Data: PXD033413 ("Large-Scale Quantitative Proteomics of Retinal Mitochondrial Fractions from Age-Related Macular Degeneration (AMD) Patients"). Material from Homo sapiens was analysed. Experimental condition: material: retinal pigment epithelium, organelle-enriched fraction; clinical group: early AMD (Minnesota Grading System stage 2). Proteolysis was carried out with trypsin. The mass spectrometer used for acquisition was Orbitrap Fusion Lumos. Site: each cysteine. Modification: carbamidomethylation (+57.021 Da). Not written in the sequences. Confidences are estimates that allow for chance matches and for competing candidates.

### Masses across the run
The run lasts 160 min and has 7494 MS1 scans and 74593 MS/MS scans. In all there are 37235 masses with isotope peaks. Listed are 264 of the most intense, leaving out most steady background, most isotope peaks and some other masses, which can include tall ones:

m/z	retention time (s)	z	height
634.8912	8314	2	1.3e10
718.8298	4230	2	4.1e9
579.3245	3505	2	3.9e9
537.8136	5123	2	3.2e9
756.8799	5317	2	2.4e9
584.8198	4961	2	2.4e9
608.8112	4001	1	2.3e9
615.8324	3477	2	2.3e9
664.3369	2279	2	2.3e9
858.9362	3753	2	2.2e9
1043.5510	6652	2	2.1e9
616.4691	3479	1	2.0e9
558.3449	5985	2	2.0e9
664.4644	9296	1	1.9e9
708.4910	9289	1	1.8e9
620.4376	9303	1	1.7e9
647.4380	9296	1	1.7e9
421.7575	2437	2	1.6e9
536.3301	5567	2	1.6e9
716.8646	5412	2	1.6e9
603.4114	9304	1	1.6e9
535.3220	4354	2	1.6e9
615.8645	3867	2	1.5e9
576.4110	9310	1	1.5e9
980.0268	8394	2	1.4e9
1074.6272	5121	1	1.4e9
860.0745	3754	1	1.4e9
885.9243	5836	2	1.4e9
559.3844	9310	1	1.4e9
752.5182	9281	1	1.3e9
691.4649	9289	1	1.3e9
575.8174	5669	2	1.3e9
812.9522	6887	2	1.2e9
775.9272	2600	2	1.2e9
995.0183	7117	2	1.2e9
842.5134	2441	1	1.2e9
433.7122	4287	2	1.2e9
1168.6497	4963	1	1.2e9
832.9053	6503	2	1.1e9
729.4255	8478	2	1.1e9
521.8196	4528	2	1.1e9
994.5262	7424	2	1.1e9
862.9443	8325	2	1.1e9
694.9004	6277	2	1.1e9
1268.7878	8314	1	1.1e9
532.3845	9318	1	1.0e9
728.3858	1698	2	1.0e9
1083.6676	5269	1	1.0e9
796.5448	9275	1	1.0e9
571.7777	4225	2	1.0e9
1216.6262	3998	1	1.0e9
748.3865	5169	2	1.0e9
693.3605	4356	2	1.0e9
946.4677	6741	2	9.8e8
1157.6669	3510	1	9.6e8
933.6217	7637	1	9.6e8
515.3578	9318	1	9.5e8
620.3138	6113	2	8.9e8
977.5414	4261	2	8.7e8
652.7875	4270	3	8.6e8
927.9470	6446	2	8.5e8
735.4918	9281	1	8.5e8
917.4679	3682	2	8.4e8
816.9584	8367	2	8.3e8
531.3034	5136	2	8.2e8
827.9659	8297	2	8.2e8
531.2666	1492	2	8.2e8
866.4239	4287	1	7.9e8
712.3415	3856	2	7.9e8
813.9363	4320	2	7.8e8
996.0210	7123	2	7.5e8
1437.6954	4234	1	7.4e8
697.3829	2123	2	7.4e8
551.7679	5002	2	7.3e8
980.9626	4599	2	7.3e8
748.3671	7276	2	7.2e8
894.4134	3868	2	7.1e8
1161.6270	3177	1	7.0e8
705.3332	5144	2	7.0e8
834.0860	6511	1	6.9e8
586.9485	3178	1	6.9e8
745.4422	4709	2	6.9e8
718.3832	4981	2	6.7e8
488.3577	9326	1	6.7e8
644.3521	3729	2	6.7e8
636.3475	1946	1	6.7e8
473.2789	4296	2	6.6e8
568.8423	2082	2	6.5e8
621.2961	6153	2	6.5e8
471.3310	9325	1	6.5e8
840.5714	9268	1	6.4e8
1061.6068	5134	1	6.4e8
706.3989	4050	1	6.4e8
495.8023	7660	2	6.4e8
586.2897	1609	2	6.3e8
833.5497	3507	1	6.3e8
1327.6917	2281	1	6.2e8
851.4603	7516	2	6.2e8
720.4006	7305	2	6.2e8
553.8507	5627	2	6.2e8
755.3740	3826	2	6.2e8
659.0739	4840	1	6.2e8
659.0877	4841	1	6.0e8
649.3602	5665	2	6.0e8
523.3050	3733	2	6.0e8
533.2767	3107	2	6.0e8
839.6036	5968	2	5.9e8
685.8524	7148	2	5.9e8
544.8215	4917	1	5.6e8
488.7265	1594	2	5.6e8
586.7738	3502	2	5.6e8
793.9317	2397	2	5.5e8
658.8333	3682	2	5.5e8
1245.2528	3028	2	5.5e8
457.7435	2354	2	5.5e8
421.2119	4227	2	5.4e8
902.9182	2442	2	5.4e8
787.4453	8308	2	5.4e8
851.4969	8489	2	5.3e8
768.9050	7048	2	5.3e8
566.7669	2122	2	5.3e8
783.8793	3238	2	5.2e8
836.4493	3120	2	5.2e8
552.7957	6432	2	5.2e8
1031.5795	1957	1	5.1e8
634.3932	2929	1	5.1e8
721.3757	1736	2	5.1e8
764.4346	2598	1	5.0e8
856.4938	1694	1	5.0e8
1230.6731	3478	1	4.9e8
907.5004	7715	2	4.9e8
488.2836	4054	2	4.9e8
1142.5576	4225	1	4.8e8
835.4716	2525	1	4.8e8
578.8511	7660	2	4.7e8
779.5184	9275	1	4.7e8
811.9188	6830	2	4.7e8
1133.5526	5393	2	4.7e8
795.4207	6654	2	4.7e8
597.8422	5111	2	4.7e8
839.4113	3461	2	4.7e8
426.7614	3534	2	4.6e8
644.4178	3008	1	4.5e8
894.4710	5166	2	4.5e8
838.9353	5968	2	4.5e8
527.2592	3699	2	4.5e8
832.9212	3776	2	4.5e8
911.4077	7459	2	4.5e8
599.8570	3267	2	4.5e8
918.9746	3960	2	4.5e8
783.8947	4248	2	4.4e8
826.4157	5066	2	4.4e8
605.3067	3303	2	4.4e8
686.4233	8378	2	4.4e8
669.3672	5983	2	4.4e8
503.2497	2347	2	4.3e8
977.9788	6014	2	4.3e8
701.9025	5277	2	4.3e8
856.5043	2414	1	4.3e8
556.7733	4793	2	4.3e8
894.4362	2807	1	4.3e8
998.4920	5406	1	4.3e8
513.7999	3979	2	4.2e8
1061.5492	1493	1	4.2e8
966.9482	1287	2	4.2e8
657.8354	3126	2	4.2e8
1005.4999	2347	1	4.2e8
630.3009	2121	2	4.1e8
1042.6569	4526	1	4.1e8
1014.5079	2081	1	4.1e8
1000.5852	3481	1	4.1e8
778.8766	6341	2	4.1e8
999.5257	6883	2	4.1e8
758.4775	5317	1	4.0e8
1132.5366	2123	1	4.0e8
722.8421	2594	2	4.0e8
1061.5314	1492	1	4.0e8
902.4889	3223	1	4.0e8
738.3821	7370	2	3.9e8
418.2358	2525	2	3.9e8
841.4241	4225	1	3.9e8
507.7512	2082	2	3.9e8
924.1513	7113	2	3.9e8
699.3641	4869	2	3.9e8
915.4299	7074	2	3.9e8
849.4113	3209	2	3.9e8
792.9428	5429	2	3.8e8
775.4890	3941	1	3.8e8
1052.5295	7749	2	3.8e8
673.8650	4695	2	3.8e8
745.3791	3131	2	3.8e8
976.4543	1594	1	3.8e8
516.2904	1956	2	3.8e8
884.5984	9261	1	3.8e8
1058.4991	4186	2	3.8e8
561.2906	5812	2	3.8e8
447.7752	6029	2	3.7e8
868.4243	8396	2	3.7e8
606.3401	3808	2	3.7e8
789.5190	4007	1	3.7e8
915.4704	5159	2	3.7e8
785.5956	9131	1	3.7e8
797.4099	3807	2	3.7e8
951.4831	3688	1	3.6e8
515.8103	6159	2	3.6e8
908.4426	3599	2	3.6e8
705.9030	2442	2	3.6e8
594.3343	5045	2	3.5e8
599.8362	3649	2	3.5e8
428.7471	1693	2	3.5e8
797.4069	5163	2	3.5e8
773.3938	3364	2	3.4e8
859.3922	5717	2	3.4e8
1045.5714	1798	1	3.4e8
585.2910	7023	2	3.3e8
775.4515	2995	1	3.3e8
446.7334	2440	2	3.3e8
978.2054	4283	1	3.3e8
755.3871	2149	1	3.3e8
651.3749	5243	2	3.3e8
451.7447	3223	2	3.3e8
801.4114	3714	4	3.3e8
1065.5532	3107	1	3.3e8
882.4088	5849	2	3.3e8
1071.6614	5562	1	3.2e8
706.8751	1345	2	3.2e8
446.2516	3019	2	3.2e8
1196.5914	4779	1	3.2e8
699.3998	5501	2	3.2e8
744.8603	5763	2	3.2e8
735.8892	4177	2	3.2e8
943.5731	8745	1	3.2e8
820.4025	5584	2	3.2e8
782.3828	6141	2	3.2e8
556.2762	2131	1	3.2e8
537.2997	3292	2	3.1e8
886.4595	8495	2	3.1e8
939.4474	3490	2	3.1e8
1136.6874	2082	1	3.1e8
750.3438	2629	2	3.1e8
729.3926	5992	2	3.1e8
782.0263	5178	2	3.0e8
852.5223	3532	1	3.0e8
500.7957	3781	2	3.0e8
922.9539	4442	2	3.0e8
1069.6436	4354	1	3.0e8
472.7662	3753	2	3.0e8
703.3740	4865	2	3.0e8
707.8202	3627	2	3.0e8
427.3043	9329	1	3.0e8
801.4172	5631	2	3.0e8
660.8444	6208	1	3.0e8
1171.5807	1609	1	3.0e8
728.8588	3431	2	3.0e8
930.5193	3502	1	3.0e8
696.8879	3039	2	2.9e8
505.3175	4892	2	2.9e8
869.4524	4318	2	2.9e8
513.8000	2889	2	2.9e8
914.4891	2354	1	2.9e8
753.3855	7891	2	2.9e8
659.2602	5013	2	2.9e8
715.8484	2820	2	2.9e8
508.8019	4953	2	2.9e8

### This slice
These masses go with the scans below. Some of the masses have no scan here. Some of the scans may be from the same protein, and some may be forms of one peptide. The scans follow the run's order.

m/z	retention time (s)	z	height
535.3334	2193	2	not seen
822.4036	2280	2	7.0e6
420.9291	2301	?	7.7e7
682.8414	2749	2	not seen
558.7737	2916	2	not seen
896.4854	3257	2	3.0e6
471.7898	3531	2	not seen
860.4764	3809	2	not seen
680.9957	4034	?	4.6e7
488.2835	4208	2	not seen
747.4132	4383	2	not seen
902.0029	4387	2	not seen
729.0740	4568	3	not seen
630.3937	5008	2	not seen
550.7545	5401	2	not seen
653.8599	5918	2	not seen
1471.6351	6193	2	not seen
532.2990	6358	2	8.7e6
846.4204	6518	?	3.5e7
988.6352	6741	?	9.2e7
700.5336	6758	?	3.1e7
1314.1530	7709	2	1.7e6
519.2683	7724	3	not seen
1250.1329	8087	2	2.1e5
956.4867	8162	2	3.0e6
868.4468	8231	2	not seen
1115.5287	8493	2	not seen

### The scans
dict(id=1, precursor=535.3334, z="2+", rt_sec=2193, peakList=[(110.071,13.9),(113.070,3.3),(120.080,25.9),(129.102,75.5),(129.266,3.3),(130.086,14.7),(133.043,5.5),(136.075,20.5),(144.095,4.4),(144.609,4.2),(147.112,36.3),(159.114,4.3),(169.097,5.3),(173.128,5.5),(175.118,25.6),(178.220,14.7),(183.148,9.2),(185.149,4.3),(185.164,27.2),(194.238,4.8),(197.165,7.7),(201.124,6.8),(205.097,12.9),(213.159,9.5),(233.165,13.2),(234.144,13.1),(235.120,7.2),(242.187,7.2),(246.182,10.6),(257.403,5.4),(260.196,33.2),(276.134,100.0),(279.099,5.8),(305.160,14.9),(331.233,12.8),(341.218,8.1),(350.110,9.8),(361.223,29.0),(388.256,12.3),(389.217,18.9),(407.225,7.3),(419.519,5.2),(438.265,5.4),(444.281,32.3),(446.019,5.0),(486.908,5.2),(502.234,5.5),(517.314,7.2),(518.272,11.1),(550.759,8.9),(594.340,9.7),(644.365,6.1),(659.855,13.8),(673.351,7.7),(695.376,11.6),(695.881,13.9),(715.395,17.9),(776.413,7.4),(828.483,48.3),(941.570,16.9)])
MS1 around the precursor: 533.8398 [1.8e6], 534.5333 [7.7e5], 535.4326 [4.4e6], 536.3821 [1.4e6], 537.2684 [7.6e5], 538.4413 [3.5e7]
Call: KLLAAEPLSK
Est. probability: 99%
Protein: Procollagen galactosyltransferase 1 (COLGALT1, Q8NBJ5)
Peak assignments:
- y1-H2O, 129.102
- y1-NH3, 130.086
- y1, 147.112
- y2, 234.144
- b2, 242.187
- y4, 444.281
- y6, 644.365
- y7, 715.395
- y8, 828.483
- y9, 941.570

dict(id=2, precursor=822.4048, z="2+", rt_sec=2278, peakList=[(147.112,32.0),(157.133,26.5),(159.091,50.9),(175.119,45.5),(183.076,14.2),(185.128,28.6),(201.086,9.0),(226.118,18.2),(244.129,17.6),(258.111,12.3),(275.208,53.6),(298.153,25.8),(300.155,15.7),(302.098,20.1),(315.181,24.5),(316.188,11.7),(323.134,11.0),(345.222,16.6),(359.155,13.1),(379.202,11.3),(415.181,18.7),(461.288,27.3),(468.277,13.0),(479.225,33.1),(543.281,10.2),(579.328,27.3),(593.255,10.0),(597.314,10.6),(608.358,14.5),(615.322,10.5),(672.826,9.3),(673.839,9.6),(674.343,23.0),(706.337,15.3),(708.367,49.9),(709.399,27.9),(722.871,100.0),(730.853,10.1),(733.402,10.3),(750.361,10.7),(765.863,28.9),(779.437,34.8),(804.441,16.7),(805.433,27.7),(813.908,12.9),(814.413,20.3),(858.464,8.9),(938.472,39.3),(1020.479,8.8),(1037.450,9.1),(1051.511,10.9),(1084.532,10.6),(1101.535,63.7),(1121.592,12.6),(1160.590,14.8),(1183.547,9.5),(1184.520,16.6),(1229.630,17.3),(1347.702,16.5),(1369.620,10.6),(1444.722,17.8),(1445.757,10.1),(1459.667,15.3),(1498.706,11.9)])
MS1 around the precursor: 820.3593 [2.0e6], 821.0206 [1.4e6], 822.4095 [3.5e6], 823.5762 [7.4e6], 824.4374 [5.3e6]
Call: AIDDNQEM(ox)PPNKKK
Est. probability: 90%
Protein: THO complex subunit 2 (THOC2, Q8NI27)
Peak assignments:
- y1, 147.112
- a2, 157.133
- b2, 185.128
- y2, 275.208
- b3, 300.155
- b4, 415.181
- y10 2+, 615.322
- y11 2+, 672.826
- y10, 1229.630
- b12, 1369.620
- y12, 1459.667

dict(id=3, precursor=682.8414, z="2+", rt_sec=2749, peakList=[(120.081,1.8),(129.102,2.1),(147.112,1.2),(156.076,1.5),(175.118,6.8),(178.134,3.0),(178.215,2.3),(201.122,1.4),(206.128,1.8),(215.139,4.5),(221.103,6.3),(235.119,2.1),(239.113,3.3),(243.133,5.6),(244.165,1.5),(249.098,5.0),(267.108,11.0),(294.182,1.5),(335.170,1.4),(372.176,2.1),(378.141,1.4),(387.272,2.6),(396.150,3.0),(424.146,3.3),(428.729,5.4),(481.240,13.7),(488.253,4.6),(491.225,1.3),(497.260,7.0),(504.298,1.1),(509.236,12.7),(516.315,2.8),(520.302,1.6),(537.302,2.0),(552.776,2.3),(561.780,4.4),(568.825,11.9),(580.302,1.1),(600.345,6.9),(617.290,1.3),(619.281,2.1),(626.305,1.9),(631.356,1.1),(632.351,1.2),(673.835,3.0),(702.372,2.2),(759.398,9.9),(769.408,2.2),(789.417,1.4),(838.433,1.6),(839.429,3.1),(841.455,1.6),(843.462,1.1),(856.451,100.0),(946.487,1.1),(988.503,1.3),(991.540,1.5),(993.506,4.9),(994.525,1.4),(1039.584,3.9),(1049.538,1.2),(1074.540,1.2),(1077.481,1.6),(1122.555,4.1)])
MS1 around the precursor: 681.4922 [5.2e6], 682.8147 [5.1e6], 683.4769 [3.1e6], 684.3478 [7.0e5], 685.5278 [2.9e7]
Call: LEEHPGGEEVLR
Est. probability: 99%
Protein: Cytochrome b5 (CYB5A, P00167)
Peak assignments:
- y1, 175.118
- a2, 215.139
- internal HP, 235.119
- internal EH-CO, 239.113
- b2, 243.133
- internal EH-H2O, 249.098
- internal EH, 267.108
- b3, 372.176
- internal EEH-H2O, 378.141
- y3, 387.272
- internal EEH, 396.150
- y8 2+, 428.729
- a4, 481.240
- y9-H2O 2+, 488.253
- b4-H2O, 491.225
- y9 2+, 497.260
- b4, 509.236
- y4, 516.315
- y10-H2O 2+, 552.776
- y10 2+, 561.780
- y11-H2O 2+, 617.290
- y11 2+, 626.305
- p-H2O 2+, 673.835
- y6, 702.372
- y7, 759.398
- y8-H2O, 838.433
- y8-NH3, 839.429
- y8, 856.451
- y9, 993.506
- b10, 1077.481
- y10, 1122.555

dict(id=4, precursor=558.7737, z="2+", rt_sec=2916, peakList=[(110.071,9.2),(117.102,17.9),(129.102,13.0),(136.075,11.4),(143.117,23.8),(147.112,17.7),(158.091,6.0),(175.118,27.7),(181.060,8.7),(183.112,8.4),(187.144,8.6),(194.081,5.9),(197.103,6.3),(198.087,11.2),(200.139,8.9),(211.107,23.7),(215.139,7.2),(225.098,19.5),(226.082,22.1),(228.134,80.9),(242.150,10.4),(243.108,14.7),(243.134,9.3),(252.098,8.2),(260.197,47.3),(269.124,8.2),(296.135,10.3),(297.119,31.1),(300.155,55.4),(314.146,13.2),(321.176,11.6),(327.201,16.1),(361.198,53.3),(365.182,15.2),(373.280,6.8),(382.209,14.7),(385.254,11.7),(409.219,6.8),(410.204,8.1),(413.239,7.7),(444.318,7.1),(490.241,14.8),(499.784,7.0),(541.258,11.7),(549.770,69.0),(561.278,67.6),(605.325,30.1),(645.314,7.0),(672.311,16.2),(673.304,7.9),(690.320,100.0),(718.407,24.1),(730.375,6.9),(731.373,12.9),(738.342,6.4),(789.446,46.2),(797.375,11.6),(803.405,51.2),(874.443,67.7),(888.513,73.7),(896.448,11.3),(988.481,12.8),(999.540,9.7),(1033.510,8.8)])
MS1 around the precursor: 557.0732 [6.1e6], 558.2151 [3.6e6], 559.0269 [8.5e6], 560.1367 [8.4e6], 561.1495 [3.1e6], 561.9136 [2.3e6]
Call: QNALEAEWR
Est. probability: 99%
Protein: Utrophin (UTRN, P46939)
Peak assignments:
- y1-NH3, 158.091
- y1, 175.118
- internal LE-CO, 215.139
- b2-H2O, 225.098
- b2-NH3, 226.082
- b2, 243.108
- internal LE, 243.134
- b3-H2O, 296.135
- b3-NH3, 297.119
- b3, 314.146
- y2, 361.198
- b4-H2O, 409.219
- b4-NH3, 410.204
- y3, 490.241
- p-H2O 2+, 549.770
- y4, 561.278
- y5-H2O, 672.311
- y5, 690.320
- b7-H2O, 738.342
- y6, 803.405
- y7, 874.443
- y8, 988.481

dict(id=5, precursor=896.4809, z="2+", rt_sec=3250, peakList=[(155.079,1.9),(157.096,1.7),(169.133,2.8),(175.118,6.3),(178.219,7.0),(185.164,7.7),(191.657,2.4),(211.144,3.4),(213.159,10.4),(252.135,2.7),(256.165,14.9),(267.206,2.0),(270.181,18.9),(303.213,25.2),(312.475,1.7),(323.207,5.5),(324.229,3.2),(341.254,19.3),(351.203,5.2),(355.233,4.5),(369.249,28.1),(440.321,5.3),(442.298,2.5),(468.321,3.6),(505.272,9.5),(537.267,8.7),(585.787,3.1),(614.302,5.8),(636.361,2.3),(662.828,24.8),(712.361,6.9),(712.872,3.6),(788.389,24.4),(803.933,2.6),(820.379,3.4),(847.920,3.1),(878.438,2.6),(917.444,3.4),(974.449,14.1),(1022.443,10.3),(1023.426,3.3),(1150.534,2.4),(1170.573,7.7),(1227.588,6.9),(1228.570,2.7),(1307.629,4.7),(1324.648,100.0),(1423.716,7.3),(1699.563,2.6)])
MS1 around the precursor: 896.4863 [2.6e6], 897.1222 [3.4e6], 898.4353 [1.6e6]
Call: LVGVVPGPVGEPADSDKR
Est. probability: 99%
Protein: Probable cysteine--tRNA ligase, mitochondrial (CARS2, Q9HA77)
Peak assignments:
- internal VG, 157.096
- y1, 175.118
- a2, 185.164
- b2, 213.159
- internal PGP, 252.135
- internal VGV, 256.165
- b3, 270.181
- y2, 303.213
- a4, 341.254
- internal VPGP, 351.203
- internal VGVV, 355.233
- b4, 369.249
- a5, 440.321
- b5, 468.321
- y4, 505.272
- y10 2+, 537.267
- y11 2+, 585.787
- y12 2+, 614.302
- y13 2+, 662.828
- y14 2+, 712.361
- y7, 788.389
- y9, 974.449
- y11, 1170.573
- y12, 1227.588
- y13-NH3, 1307.629
- y13, 1324.648
- y14, 1423.716

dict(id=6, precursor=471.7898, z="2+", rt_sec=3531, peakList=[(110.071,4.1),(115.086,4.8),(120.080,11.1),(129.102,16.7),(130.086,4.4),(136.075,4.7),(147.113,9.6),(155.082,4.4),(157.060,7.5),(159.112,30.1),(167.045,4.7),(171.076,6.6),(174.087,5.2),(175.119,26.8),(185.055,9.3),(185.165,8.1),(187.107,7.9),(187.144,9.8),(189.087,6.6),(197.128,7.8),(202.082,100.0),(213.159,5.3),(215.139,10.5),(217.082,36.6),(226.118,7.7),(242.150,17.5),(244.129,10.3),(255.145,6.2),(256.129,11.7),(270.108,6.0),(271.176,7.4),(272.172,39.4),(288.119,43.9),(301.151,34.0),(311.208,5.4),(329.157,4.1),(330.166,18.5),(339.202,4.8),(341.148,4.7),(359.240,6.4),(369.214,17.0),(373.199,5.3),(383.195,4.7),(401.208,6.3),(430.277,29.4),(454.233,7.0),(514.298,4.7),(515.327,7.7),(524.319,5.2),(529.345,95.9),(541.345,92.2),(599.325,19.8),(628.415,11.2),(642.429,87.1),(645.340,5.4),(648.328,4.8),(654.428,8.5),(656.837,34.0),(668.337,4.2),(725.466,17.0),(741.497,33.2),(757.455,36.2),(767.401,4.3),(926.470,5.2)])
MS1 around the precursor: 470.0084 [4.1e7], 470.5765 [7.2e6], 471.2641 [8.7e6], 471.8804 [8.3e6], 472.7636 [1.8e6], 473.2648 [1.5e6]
Call: SNVIVALAR
Est. probability: 99%
Protein: Sortilin-related receptor (SORL1, Q92673)
Peak assignments:
- a2, 174.087
- y1, 175.119
- b2-NH3, 185.055
- b2, 202.082
- b3, 301.151
- y3, 359.240
- y4, 430.277
- y5, 529.345
- y6, 642.429
- y7, 741.497

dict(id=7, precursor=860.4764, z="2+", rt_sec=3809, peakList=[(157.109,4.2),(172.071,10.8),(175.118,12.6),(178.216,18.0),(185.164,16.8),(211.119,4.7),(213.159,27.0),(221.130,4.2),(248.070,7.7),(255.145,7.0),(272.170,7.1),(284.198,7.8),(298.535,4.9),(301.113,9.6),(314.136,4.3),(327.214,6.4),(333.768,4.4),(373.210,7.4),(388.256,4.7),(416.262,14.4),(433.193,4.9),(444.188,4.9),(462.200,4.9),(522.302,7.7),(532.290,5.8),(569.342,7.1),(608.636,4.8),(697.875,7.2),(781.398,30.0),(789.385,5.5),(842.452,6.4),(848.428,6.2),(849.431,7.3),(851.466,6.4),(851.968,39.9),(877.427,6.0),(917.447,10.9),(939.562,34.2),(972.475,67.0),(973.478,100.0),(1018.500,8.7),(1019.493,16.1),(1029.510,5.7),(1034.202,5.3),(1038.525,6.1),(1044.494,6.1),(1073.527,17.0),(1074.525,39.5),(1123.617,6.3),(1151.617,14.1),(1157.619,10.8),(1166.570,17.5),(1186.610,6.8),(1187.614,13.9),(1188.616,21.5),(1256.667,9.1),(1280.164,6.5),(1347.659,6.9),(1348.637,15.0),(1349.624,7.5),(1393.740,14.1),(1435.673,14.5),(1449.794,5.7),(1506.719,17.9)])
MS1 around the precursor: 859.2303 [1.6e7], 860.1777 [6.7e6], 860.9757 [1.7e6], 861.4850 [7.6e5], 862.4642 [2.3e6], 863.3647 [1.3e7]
Call: RAVPGGAGDASVLPSLPR
Est. probability: 90%
Protein: Regulator of microtubule dynamics protein 3 (RMDN3, Q96TC7)
Peak assignments:
- y1-H2O, 157.109
- y1, 175.118
- b2-NH3, 211.119
- y2-NH3, 255.145
- y2, 272.170
- internal GAGD, 301.113
- b3, 327.214
- y5, 569.342
- b9, 781.398
- p-H2O 2+, 851.466
- p-NH3 2+, 851.968
- y9, 939.562
- b12, 1038.525
- a13, 1123.617
- b13, 1151.617
- y15, 1393.740

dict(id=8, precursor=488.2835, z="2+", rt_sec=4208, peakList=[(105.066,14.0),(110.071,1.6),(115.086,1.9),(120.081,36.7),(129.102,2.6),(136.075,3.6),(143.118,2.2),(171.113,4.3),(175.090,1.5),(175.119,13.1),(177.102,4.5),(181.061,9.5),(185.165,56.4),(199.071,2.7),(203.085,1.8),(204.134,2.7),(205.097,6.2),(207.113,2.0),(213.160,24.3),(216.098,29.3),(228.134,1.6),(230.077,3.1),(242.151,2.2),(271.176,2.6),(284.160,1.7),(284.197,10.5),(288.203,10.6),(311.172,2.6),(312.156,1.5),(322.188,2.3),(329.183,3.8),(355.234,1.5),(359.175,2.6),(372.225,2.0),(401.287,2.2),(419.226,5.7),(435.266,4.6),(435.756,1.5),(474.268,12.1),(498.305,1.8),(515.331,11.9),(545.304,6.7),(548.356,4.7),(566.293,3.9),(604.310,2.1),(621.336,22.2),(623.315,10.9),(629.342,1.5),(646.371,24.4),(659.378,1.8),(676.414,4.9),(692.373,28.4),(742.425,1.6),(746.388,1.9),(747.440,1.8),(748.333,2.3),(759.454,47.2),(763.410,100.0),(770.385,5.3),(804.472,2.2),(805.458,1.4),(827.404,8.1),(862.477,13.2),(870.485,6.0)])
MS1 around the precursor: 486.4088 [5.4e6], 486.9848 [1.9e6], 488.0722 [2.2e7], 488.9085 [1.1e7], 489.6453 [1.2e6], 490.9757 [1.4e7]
Call: LVAAFGELR
Est. probability: 99%
Protein: von Willebrand factor A domain-containing protein 8 (VWA8, A3KMH1)
Peak assignments:
- imm F, 120.081
- internal VA-CO, 143.118
- internal VA, 171.113
- y1, 175.119
- internal FG-CO, 177.102
- a2, 185.165
- internal FG, 205.097
- b2, 213.160
- internal VAA, 242.151
- y2-NH3, 271.176
- b3, 284.197
- y2, 288.203
- y5 2+, 311.172
- b4, 355.234
- y4, 474.268
- y5-NH3, 604.310
- y5, 621.336
- y6, 692.373
- y7-NH3, 746.388
- y7, 763.410
- y8, 862.477
Apparently also in the isolation window: SQLMNLIR/2 at m/z 487.77, with b2 216.098, b3 329.183, y3 401.287, y4 515.331, y5 646.371, y6 759.454

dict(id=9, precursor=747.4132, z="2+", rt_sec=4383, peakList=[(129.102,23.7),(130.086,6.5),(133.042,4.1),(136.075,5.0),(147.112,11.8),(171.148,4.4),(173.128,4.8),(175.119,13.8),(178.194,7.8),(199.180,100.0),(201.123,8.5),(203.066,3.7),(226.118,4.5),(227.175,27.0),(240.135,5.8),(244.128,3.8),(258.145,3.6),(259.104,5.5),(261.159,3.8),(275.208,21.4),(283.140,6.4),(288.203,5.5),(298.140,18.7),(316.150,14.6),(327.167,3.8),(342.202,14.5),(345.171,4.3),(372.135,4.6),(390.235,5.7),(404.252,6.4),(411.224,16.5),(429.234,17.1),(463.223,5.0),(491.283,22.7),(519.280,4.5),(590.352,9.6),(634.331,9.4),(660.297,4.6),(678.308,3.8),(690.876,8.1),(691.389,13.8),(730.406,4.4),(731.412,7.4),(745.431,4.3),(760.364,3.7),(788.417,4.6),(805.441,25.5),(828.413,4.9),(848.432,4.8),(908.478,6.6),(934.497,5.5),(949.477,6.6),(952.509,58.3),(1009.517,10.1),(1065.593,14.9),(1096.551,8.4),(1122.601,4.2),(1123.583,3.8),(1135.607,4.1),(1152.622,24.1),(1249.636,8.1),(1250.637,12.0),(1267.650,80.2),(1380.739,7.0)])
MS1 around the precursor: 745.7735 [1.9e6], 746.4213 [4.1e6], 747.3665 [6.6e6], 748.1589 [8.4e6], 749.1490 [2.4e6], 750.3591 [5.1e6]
Call: IIDSLFNTVTDKK
Est. probability: 99%
Protein: UDP-glucose 6-dehydrogenase (UGDH, O60701)
Peak assignments:
- y1-H2O, 129.102
- y1-NH3, 130.086
- y1, 147.112
- internal SL-CO, 173.128
- a2, 199.180
- internal SL, 201.123
- internal DS, 203.066
- b2, 227.175
- internal DK, 244.128
- internal LF, 261.159
- y2, 275.208
- internal IDS-H2O, 298.140
- internal IDS, 316.150
- b3, 342.202
- y3, 390.235
- b4-H2O, 411.224
- b4, 429.234
- y4, 491.283
- y5, 590.352
- y11 2+, 634.331
- y12 2+, 690.876
- y7-NH3, 788.417
- y7, 805.441
- y8-H2O, 934.497
- y8, 952.509
- y9, 1065.593
- y10-NH3, 1135.607
- y10, 1152.622
- y11-H2O, 1249.636
- y11-NH3, 1250.637
- y11, 1267.650
- y12, 1380.739

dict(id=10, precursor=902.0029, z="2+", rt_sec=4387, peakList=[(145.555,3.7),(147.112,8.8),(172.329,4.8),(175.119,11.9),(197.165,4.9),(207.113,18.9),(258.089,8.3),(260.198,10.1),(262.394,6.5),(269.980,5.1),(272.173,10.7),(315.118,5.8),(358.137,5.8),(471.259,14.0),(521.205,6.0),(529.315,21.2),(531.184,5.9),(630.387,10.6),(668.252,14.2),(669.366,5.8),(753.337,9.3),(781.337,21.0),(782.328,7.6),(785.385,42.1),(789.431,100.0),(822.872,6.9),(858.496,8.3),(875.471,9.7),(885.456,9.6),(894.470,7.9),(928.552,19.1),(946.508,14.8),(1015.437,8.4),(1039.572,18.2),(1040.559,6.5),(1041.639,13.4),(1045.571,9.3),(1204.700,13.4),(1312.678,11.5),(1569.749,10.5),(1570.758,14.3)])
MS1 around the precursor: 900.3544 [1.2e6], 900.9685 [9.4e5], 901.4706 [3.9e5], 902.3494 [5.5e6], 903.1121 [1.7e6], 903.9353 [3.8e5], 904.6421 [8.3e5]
Call: KINDQYIAVQGAELIK
Est. probability: 99%
Protein: Transmembrane protein 168 (TMEM168, Q9H0V1)
Peak assignments:
- y1, 147.112
- y2, 260.198
- internal NDQ, 358.137
- b4, 471.259
- internal NDQY, 521.205
- y6, 630.387
- b7, 875.471
- y9, 928.552
- b8, 946.508
- y10, 1041.639
- b9, 1045.571
- y11, 1204.700
Apparently also in the isolation window: SFPCGSEHLPYPLGSR/2 at m/z 902.43, with y1 175.119, y5 529.315, y7 789.431, b9 1015.437, y9 1039.572, y12 1312.678, y14 1569.749

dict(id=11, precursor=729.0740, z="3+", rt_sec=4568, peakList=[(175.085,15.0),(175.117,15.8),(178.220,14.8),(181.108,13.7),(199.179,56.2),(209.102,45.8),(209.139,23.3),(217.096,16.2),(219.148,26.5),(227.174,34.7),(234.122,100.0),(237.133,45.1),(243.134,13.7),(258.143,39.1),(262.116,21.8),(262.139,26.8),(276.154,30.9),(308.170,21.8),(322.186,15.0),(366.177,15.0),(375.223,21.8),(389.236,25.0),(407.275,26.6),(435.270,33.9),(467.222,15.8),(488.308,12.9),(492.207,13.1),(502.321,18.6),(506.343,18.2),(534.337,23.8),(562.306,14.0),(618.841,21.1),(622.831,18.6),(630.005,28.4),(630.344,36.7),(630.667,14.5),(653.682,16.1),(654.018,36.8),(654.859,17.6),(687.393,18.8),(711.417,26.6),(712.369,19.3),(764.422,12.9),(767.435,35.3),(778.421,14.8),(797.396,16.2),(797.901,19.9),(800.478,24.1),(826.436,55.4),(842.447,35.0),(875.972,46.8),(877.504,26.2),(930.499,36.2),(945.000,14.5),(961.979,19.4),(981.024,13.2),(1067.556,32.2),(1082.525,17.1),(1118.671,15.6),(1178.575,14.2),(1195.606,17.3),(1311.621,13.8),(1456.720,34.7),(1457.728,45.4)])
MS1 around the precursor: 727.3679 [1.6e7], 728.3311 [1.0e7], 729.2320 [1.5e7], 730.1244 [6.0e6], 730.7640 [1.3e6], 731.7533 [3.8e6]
Call: LLAHVTLELQHYHQLLEK
Est. probability: 99%
Protein: Methionine--tRNA ligase, cytoplasmic (MARS1, P56192)
Peak assignments:
- a2, 199.179
- b2, 227.174
- y2-H2O, 258.143
- y2, 276.154
- internal AHV, 308.170
- internal LAH, 322.186
- y3, 389.236
- a4, 407.275
- b4, 435.270
- y4, 502.321
- a5, 506.343
- b5, 534.337
- y15 3+, 630.005
- y15 3+ isotope, 630.344
- y16 3+, 653.682
- y16 3+ isotope, 654.018
- y10 2+, 654.859
- y6, 767.435
- b13 2+, 778.421
- y13 2+, 826.436
- b14 2+, 842.447
- y14 2+, 875.972
- b8, 877.504
- y7, 930.499
- y8, 1067.556
- y9-NH3, 1178.575
- y9, 1195.606
Apparently also in the isolation window: NFTEVHPDYGSHIQALLDK/3 at m/z 728.69, with b2 262.116, y2 262.139, y3 375.223, y4 488.308, b4 492.207, y7 800.478

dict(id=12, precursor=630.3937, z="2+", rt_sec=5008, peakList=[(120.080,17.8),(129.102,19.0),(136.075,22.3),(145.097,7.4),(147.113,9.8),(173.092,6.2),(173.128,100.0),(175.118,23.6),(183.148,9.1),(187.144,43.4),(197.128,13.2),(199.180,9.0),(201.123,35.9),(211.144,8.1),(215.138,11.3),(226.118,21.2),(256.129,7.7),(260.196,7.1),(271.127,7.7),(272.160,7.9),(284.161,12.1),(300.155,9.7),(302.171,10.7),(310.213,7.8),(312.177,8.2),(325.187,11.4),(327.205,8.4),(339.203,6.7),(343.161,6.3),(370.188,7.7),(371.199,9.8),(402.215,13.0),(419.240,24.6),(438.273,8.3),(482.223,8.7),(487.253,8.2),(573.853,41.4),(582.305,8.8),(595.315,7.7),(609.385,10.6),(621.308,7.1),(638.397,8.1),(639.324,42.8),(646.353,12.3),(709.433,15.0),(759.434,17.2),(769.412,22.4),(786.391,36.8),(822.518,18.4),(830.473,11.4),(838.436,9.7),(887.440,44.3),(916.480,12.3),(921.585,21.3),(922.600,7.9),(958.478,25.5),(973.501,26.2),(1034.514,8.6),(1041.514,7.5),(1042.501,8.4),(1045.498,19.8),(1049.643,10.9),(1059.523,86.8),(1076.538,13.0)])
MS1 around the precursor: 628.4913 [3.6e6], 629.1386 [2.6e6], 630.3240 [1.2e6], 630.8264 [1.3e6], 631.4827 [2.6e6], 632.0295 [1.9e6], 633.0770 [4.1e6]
Call: LPQVLAHLGALK
Est. probability: 90%
Protein: Queuosine 5'-phosphate N-glycosylase/hydrolase (QNG1, Q5T6V5)
Peak assignments:
- y1-H2O, 129.102
- y1, 147.113
- a2, 183.148
- b2, 211.144
- y2, 260.196
- b3, 339.203
- b4, 438.273
- y11 2+, 573.853
- y6, 638.397
- y7, 709.433
- y8, 822.518
- y9, 921.585
- y10, 1049.643
Apparently also in the isolation window: TVTATFGYPFR/2 at m/z 630.32, with y1 175.118, b2 201.123, b3 302.171, y3 419.240, y4 582.305, y5 639.324, y6 786.391, y7 887.440, y8 958.478, y9 1059.523

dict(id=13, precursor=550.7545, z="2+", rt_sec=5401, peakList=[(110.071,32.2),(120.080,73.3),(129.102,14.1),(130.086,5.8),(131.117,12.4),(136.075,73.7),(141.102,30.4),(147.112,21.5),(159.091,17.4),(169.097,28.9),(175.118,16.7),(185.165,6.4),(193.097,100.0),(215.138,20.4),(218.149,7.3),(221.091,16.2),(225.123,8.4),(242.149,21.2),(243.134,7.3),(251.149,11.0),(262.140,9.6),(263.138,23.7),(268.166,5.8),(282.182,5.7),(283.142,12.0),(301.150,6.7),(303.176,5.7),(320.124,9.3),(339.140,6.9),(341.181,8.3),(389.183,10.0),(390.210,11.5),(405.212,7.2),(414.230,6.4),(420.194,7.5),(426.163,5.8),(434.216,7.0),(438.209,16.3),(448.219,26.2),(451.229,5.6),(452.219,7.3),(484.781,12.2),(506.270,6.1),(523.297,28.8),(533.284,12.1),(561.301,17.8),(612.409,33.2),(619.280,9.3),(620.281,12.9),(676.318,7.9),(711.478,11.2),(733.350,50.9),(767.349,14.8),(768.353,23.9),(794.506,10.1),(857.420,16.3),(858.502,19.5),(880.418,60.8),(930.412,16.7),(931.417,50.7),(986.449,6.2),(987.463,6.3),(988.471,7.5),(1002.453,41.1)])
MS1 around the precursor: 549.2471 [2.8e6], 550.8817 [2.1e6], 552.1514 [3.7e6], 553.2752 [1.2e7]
Call: GYFGDIWDK
Est. probability: 99%
Protein: Fatty-acid amide hydrolase 1 (FAAH, O00519)
Peak assignments:
- imm F, 120.080
- y1-H2O, 129.102
- y1-NH3, 130.086
- imm Y, 136.075
- y1, 147.112
- imm W, 159.091
- a2, 193.097
- b2, 221.091
- y2, 262.140
- internal FGD, 320.124
- y3, 448.219
- y4, 561.301
- y5, 676.318
- y6, 733.350
- y7, 880.418

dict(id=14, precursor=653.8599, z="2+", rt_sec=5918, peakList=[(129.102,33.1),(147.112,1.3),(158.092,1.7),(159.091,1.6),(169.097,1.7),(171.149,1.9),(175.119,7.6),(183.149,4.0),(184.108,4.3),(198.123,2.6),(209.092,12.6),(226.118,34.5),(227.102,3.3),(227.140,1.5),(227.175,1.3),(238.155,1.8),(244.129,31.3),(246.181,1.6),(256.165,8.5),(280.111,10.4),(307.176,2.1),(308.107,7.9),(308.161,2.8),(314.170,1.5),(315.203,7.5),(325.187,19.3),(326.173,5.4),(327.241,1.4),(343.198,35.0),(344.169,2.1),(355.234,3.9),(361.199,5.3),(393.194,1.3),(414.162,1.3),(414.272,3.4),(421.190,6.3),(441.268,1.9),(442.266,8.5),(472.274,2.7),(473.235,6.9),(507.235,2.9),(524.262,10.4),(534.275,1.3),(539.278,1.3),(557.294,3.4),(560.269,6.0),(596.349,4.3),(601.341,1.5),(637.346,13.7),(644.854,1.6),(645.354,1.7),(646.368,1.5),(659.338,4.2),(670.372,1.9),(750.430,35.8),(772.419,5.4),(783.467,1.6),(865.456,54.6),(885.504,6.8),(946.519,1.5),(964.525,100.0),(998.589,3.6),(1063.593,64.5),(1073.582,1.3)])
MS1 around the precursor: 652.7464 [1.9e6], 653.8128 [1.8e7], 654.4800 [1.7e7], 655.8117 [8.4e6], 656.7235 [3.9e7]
Call: DKVVDLLYWR
Est. probability: 99%
Protein: a variant or close relative of Reticulon-4 (RTN4, Q9NQC3)
Peak assignments:
- y1-NH3, 158.092
- imm W, 159.091
- y1, 175.119
- b2-H2O, 226.118
- b2-NH3, 227.102
- internal LL, 227.175
- b2, 244.129
- internal VVD, 314.170
- a3, 315.203
- b3-H2O, 325.187
- b3-NH3, 326.173
- internal KVV, 327.241
- b3, 343.198
- y2-NH3, 344.169
- y2, 361.199
- a4, 414.272
- internal VDLL, 441.268
- b4, 442.266
- y3-NH3, 507.235
- y3, 524.262
- b5-H2O, 539.278
- b5, 557.294
- y9 2+, 596.349
- y4, 637.346
- p-H2O 2+, 644.854
- p-NH3 2+, 645.354
- b6, 670.372
- y5, 750.430
- b7, 783.467
- y6, 865.456
- b8, 946.519
- y7, 964.525
- y8, 1063.593

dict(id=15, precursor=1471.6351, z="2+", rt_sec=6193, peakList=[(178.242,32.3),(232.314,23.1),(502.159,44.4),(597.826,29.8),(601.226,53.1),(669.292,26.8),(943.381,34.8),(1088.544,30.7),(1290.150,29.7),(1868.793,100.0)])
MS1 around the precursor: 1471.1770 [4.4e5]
Call: CPEDVSSSVLPSGDLMCDCPQGYQLK
Est. probability: 60%
Protein: Sortilin-related receptor (SORL1, Q92673), if the peptide is right
Peak assignments:
- b4, 502.159
- b5, 601.226
- b9-H2O, 943.381
- y16, 1868.793

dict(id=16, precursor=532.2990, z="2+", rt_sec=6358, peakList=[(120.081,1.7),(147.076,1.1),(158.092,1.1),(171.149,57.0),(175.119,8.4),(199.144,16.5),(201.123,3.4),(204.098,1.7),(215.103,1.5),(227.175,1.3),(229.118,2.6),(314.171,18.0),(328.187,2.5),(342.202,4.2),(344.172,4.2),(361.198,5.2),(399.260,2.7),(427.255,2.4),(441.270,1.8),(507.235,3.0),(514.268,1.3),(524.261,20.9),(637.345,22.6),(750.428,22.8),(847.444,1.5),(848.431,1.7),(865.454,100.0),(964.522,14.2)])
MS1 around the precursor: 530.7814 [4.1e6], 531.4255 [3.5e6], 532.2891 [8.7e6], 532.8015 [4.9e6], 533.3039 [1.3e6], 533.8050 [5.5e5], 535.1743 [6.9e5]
Compared with scan 14, this peptide measures about 243.12 Da lighter. Recurring here: scan 14's y1, y2, y3, y4, y5, y6 and y7. Shifted by that mass: that scan's b4 to 199.144 (b2 here), b5 to 314.171 (b3 here), b6 to 427.255 (b4 here).
Call: VVDLLYWR
Est. probability: 99%
Protein: Reticulon-4 (RTN4, Q9NQC3)
Peak assignments:
- y1-NH3, 158.092
- a2, 171.149
- y1, 175.119
- b2, 199.144
- internal DL-CO, 201.123
- internal VD, 215.103
- internal LL, 227.175
- internal DL, 229.118
- b3, 314.171
- internal VDL, 328.187
- internal DLL, 342.202
- y2-NH3, 344.172
- y2, 361.198
- a4, 399.260
- b4, 427.255
- internal VDLL, 441.270
- y3-NH3, 507.235
- y3, 524.261
- y4, 637.345
- y5, 750.428
- y6-H2O, 847.444
- y6-NH3, 848.431
- y6, 865.454
- y7, 964.522

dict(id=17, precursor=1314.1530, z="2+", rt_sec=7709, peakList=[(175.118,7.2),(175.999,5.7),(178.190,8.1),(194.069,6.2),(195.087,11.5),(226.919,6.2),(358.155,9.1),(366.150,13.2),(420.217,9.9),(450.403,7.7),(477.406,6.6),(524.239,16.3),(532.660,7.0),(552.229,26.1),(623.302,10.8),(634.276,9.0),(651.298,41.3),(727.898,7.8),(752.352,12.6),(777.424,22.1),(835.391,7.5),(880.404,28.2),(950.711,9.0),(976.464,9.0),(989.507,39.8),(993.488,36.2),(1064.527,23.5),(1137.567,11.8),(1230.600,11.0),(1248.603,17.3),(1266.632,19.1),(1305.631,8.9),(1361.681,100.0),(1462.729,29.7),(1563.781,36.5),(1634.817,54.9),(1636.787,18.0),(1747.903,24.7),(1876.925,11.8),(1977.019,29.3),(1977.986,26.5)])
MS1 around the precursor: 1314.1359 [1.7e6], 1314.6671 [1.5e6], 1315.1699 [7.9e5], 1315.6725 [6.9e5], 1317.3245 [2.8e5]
Call: GHNGWVTQIATTPQFPDMILSASR
Est. probability: 99%
Protein: Small ribosomal subunit protein RACK1 (RACK1, P63244)
Peak assignments:
- y1, 175.118
- b2, 195.087
- b4, 366.150
- y4, 420.217
- a5, 524.239
- b5, 552.229
- a6, 623.302
- b6-NH3, 634.276
- b6, 651.298
- b7, 752.352
- y7, 777.424
- b8, 880.404
- b9-NH3, 976.464
- y9, 989.507
- b9, 993.488
- b10, 1064.527
- b12-H2O, 1248.603
- b12, 1266.632
- p-NH3 2+, 1305.631
- y12, 1361.681
- y13, 1462.729
- y14, 1563.781
- y15, 1634.817
- y16, 1747.903
- y18, 1977.019

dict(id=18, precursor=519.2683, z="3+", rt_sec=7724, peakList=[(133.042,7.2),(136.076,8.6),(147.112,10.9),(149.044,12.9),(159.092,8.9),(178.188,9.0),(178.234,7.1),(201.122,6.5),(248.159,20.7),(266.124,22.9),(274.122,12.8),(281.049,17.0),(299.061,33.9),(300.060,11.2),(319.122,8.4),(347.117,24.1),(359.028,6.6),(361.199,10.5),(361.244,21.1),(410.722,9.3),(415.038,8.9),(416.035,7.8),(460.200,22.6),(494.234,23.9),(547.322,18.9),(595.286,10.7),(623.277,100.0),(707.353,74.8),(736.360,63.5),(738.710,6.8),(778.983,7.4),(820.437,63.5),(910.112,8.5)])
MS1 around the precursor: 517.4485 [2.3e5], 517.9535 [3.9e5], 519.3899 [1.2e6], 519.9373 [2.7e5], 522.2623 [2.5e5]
Call: HQLDEIICWLTK
Est. probability: 99%
Protein: Utrophin (UTRN, P46939)
Peak assignments:
- imm C(cam), 133.042
- y1, 147.112
- imm W, 159.092
- y2, 248.159
- b2, 266.124
- internal IC, 274.122
- internal CW-CO, 319.122
- internal CW, 347.117
- b3-H2O, 361.199
- y3, 361.244
- y6 2+, 410.722
- internal ICW, 460.200
- b4, 494.234
- y4, 547.322
- a5, 595.286
- b5, 623.277
- y5, 707.353
- b6, 736.360
- y6, 820.437

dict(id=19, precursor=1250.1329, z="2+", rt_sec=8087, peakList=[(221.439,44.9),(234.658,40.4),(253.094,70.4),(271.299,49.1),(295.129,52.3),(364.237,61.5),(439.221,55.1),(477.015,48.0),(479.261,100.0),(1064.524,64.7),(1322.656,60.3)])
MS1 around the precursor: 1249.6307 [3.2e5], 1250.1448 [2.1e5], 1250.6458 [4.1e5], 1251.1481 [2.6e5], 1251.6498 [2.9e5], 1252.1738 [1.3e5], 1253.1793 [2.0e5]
Call: ILHDINSDGVLDEQELEALFTK
Est. probability: 60%
Protein: Nucleobindin-1 (NUCB1, Q02818), if the peptide is right
Peak assignments:
- internal HD, 253.094
- b3, 364.237
- b4, 479.261
- b10, 1064.524
- y11, 1322.656

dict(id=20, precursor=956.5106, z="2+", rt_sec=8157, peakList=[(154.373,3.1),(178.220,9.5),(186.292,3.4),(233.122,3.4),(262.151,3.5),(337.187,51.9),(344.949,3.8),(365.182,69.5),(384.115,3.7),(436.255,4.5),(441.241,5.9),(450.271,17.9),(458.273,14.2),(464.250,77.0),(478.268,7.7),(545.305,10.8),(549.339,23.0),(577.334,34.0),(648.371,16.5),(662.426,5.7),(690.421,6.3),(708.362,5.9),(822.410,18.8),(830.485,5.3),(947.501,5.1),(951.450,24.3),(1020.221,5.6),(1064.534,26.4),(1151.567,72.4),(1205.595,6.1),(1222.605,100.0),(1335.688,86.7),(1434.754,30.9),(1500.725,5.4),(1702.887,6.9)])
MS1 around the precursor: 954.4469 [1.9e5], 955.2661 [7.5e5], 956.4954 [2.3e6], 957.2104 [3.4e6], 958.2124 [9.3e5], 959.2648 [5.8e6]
Call: LPN(-nh3)GLVIASLENYSPVSR
Est. probability: 70%
Protein: Cytochrome b-c1 complex subunit 2, mitochondrial (UQCRC2, P22695), if the peptide is right
Peak assignments:
- y2, 262.151
- a4, 337.187
- b4, 365.182
- y4-NH3, 441.241
- a5, 450.271
- y4, 458.273
- internal PN(-nh3)GLV, 464.250
- b5, 478.268
- y5, 545.305
- a6, 549.339
- b6, 577.334
- a7, 662.426
- b7, 690.421
- y6, 708.362
- y7, 822.410
- b9-H2O, 830.485
- p-H2O 2+, 947.501
- y8, 951.450
- y9, 1064.534
- y10, 1151.567
- y11-NH3, 1205.595
- y11, 1222.605
- y12, 1335.688
- y13, 1434.754

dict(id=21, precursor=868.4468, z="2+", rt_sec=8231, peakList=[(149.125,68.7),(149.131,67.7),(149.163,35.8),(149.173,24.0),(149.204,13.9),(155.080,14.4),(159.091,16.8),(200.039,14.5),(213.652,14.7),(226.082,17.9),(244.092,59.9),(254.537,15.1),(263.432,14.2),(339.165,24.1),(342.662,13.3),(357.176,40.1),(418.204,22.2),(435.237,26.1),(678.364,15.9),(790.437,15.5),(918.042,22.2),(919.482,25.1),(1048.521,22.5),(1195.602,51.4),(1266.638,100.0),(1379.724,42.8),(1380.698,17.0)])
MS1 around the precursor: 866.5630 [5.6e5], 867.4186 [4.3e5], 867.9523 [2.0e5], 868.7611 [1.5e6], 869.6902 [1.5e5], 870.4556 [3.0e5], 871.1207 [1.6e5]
Call: ENIIAFEEIIEPYR
Est. probability: 99%
Protein: Solute carrier family 12 member 2 (SLC12A2, P55011)
Peak assignments:
- b2-H2O, 226.082
- b2, 244.092
- b3-H2O, 339.165
- b3, 357.176
- y3-NH3, 418.204
- y3, 435.237
- y6, 790.437
- y7, 919.482
- y8, 1048.521
- y9, 1195.602
- y10, 1266.638
- y11, 1379.724
- b12-H2O, 1380.698

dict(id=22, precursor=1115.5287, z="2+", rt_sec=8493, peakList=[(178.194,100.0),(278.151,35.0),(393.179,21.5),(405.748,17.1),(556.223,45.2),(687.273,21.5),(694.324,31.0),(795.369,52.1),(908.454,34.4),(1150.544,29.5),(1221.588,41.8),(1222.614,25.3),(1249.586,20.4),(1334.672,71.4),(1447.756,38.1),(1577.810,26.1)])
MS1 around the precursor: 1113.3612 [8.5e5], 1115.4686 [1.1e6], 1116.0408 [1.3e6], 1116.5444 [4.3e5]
Call: YSGSQMEILANQLTGLMDMK
Est. probability: 90%
Protein: Sortilin-related receptor (SORL1, Q92673)
Peak assignments:
- y2, 278.151
- y3, 393.179
- y6, 694.324
- y7, 795.369
- y8, 908.454
- y10, 1150.544
- y11, 1221.588
- y12, 1334.672
- y13, 1447.756

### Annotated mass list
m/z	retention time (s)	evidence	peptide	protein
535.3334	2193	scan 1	KLLAAEPLSK	COLGALT1
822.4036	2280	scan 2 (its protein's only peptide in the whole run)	AIDDNQEM(ox)PPNKKK	THOC2 (rests on one peptide)
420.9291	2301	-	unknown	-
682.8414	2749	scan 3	LEEHPGGEEVLR	CYB5A
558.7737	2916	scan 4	QNALEAEWR	UTRN
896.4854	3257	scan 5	LVGVVPGPVGEPADSDKR	CARS2
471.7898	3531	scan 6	SNVIVALAR	SORL1
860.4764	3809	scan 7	RAVPGGAGDASVLPSLPR	RMDN3
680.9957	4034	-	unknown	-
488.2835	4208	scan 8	LVAAFGELR	VWA8
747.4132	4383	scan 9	IIDSLFNTVTDKK	UGDH
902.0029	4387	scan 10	KINDQYIAVQGAELIK	TMEM168
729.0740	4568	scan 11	LLAHVTLELQHYHQLLEK	MARS1
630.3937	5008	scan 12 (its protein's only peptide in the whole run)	LPQVLAHLGALK	QNG1 (rests on one peptide)
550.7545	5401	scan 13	GYFGDIWDK	FAAH
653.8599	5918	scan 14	DKVVDLLYWR	a variant or close relative of RTN4
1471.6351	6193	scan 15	CPEDVSSSVLPSGDLMCDCPQGYQLK (uncertain)	SORL1, if the peptide is right
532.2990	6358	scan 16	VVDLLYWR	RTN4
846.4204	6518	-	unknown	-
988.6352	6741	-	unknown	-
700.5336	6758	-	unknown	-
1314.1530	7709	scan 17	GHNGWVTQIATTPQFPDMILSASR	RACK1
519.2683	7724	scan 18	HQLDEIICWLTK	UTRN
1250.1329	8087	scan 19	ILHDINSDGVLDEQELEALFTK (uncertain)	NUCB1, if the peptide is right
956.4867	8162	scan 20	LPN(-nh3)GLVIASLENYSPVSR (uncertain)	UQCRC2, if the peptide is right
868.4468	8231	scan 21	ENIIAFEEIIEPYR	SLC12A2
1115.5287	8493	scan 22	YSGSQMEILANQLTGLMDMK	SORL1

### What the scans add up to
- Scans 4 and 18: 2 peptides of Utrophin (UTRN, P46939). These scans cover residues 2091-2102 and 2435-2443 of its 3433 residues.
- Scans 6 and 22: 2 peptides of Sortilin-related receptor (SORL1, Q92673). These scans cover residues 114-122 and 989-1008 of its 2214 residues. Scan 15 may belong here too.
- Scans 14 and 16: 2 peptides of Reticulon-4 (RTN4, Q9NQC3) or of its close relatives.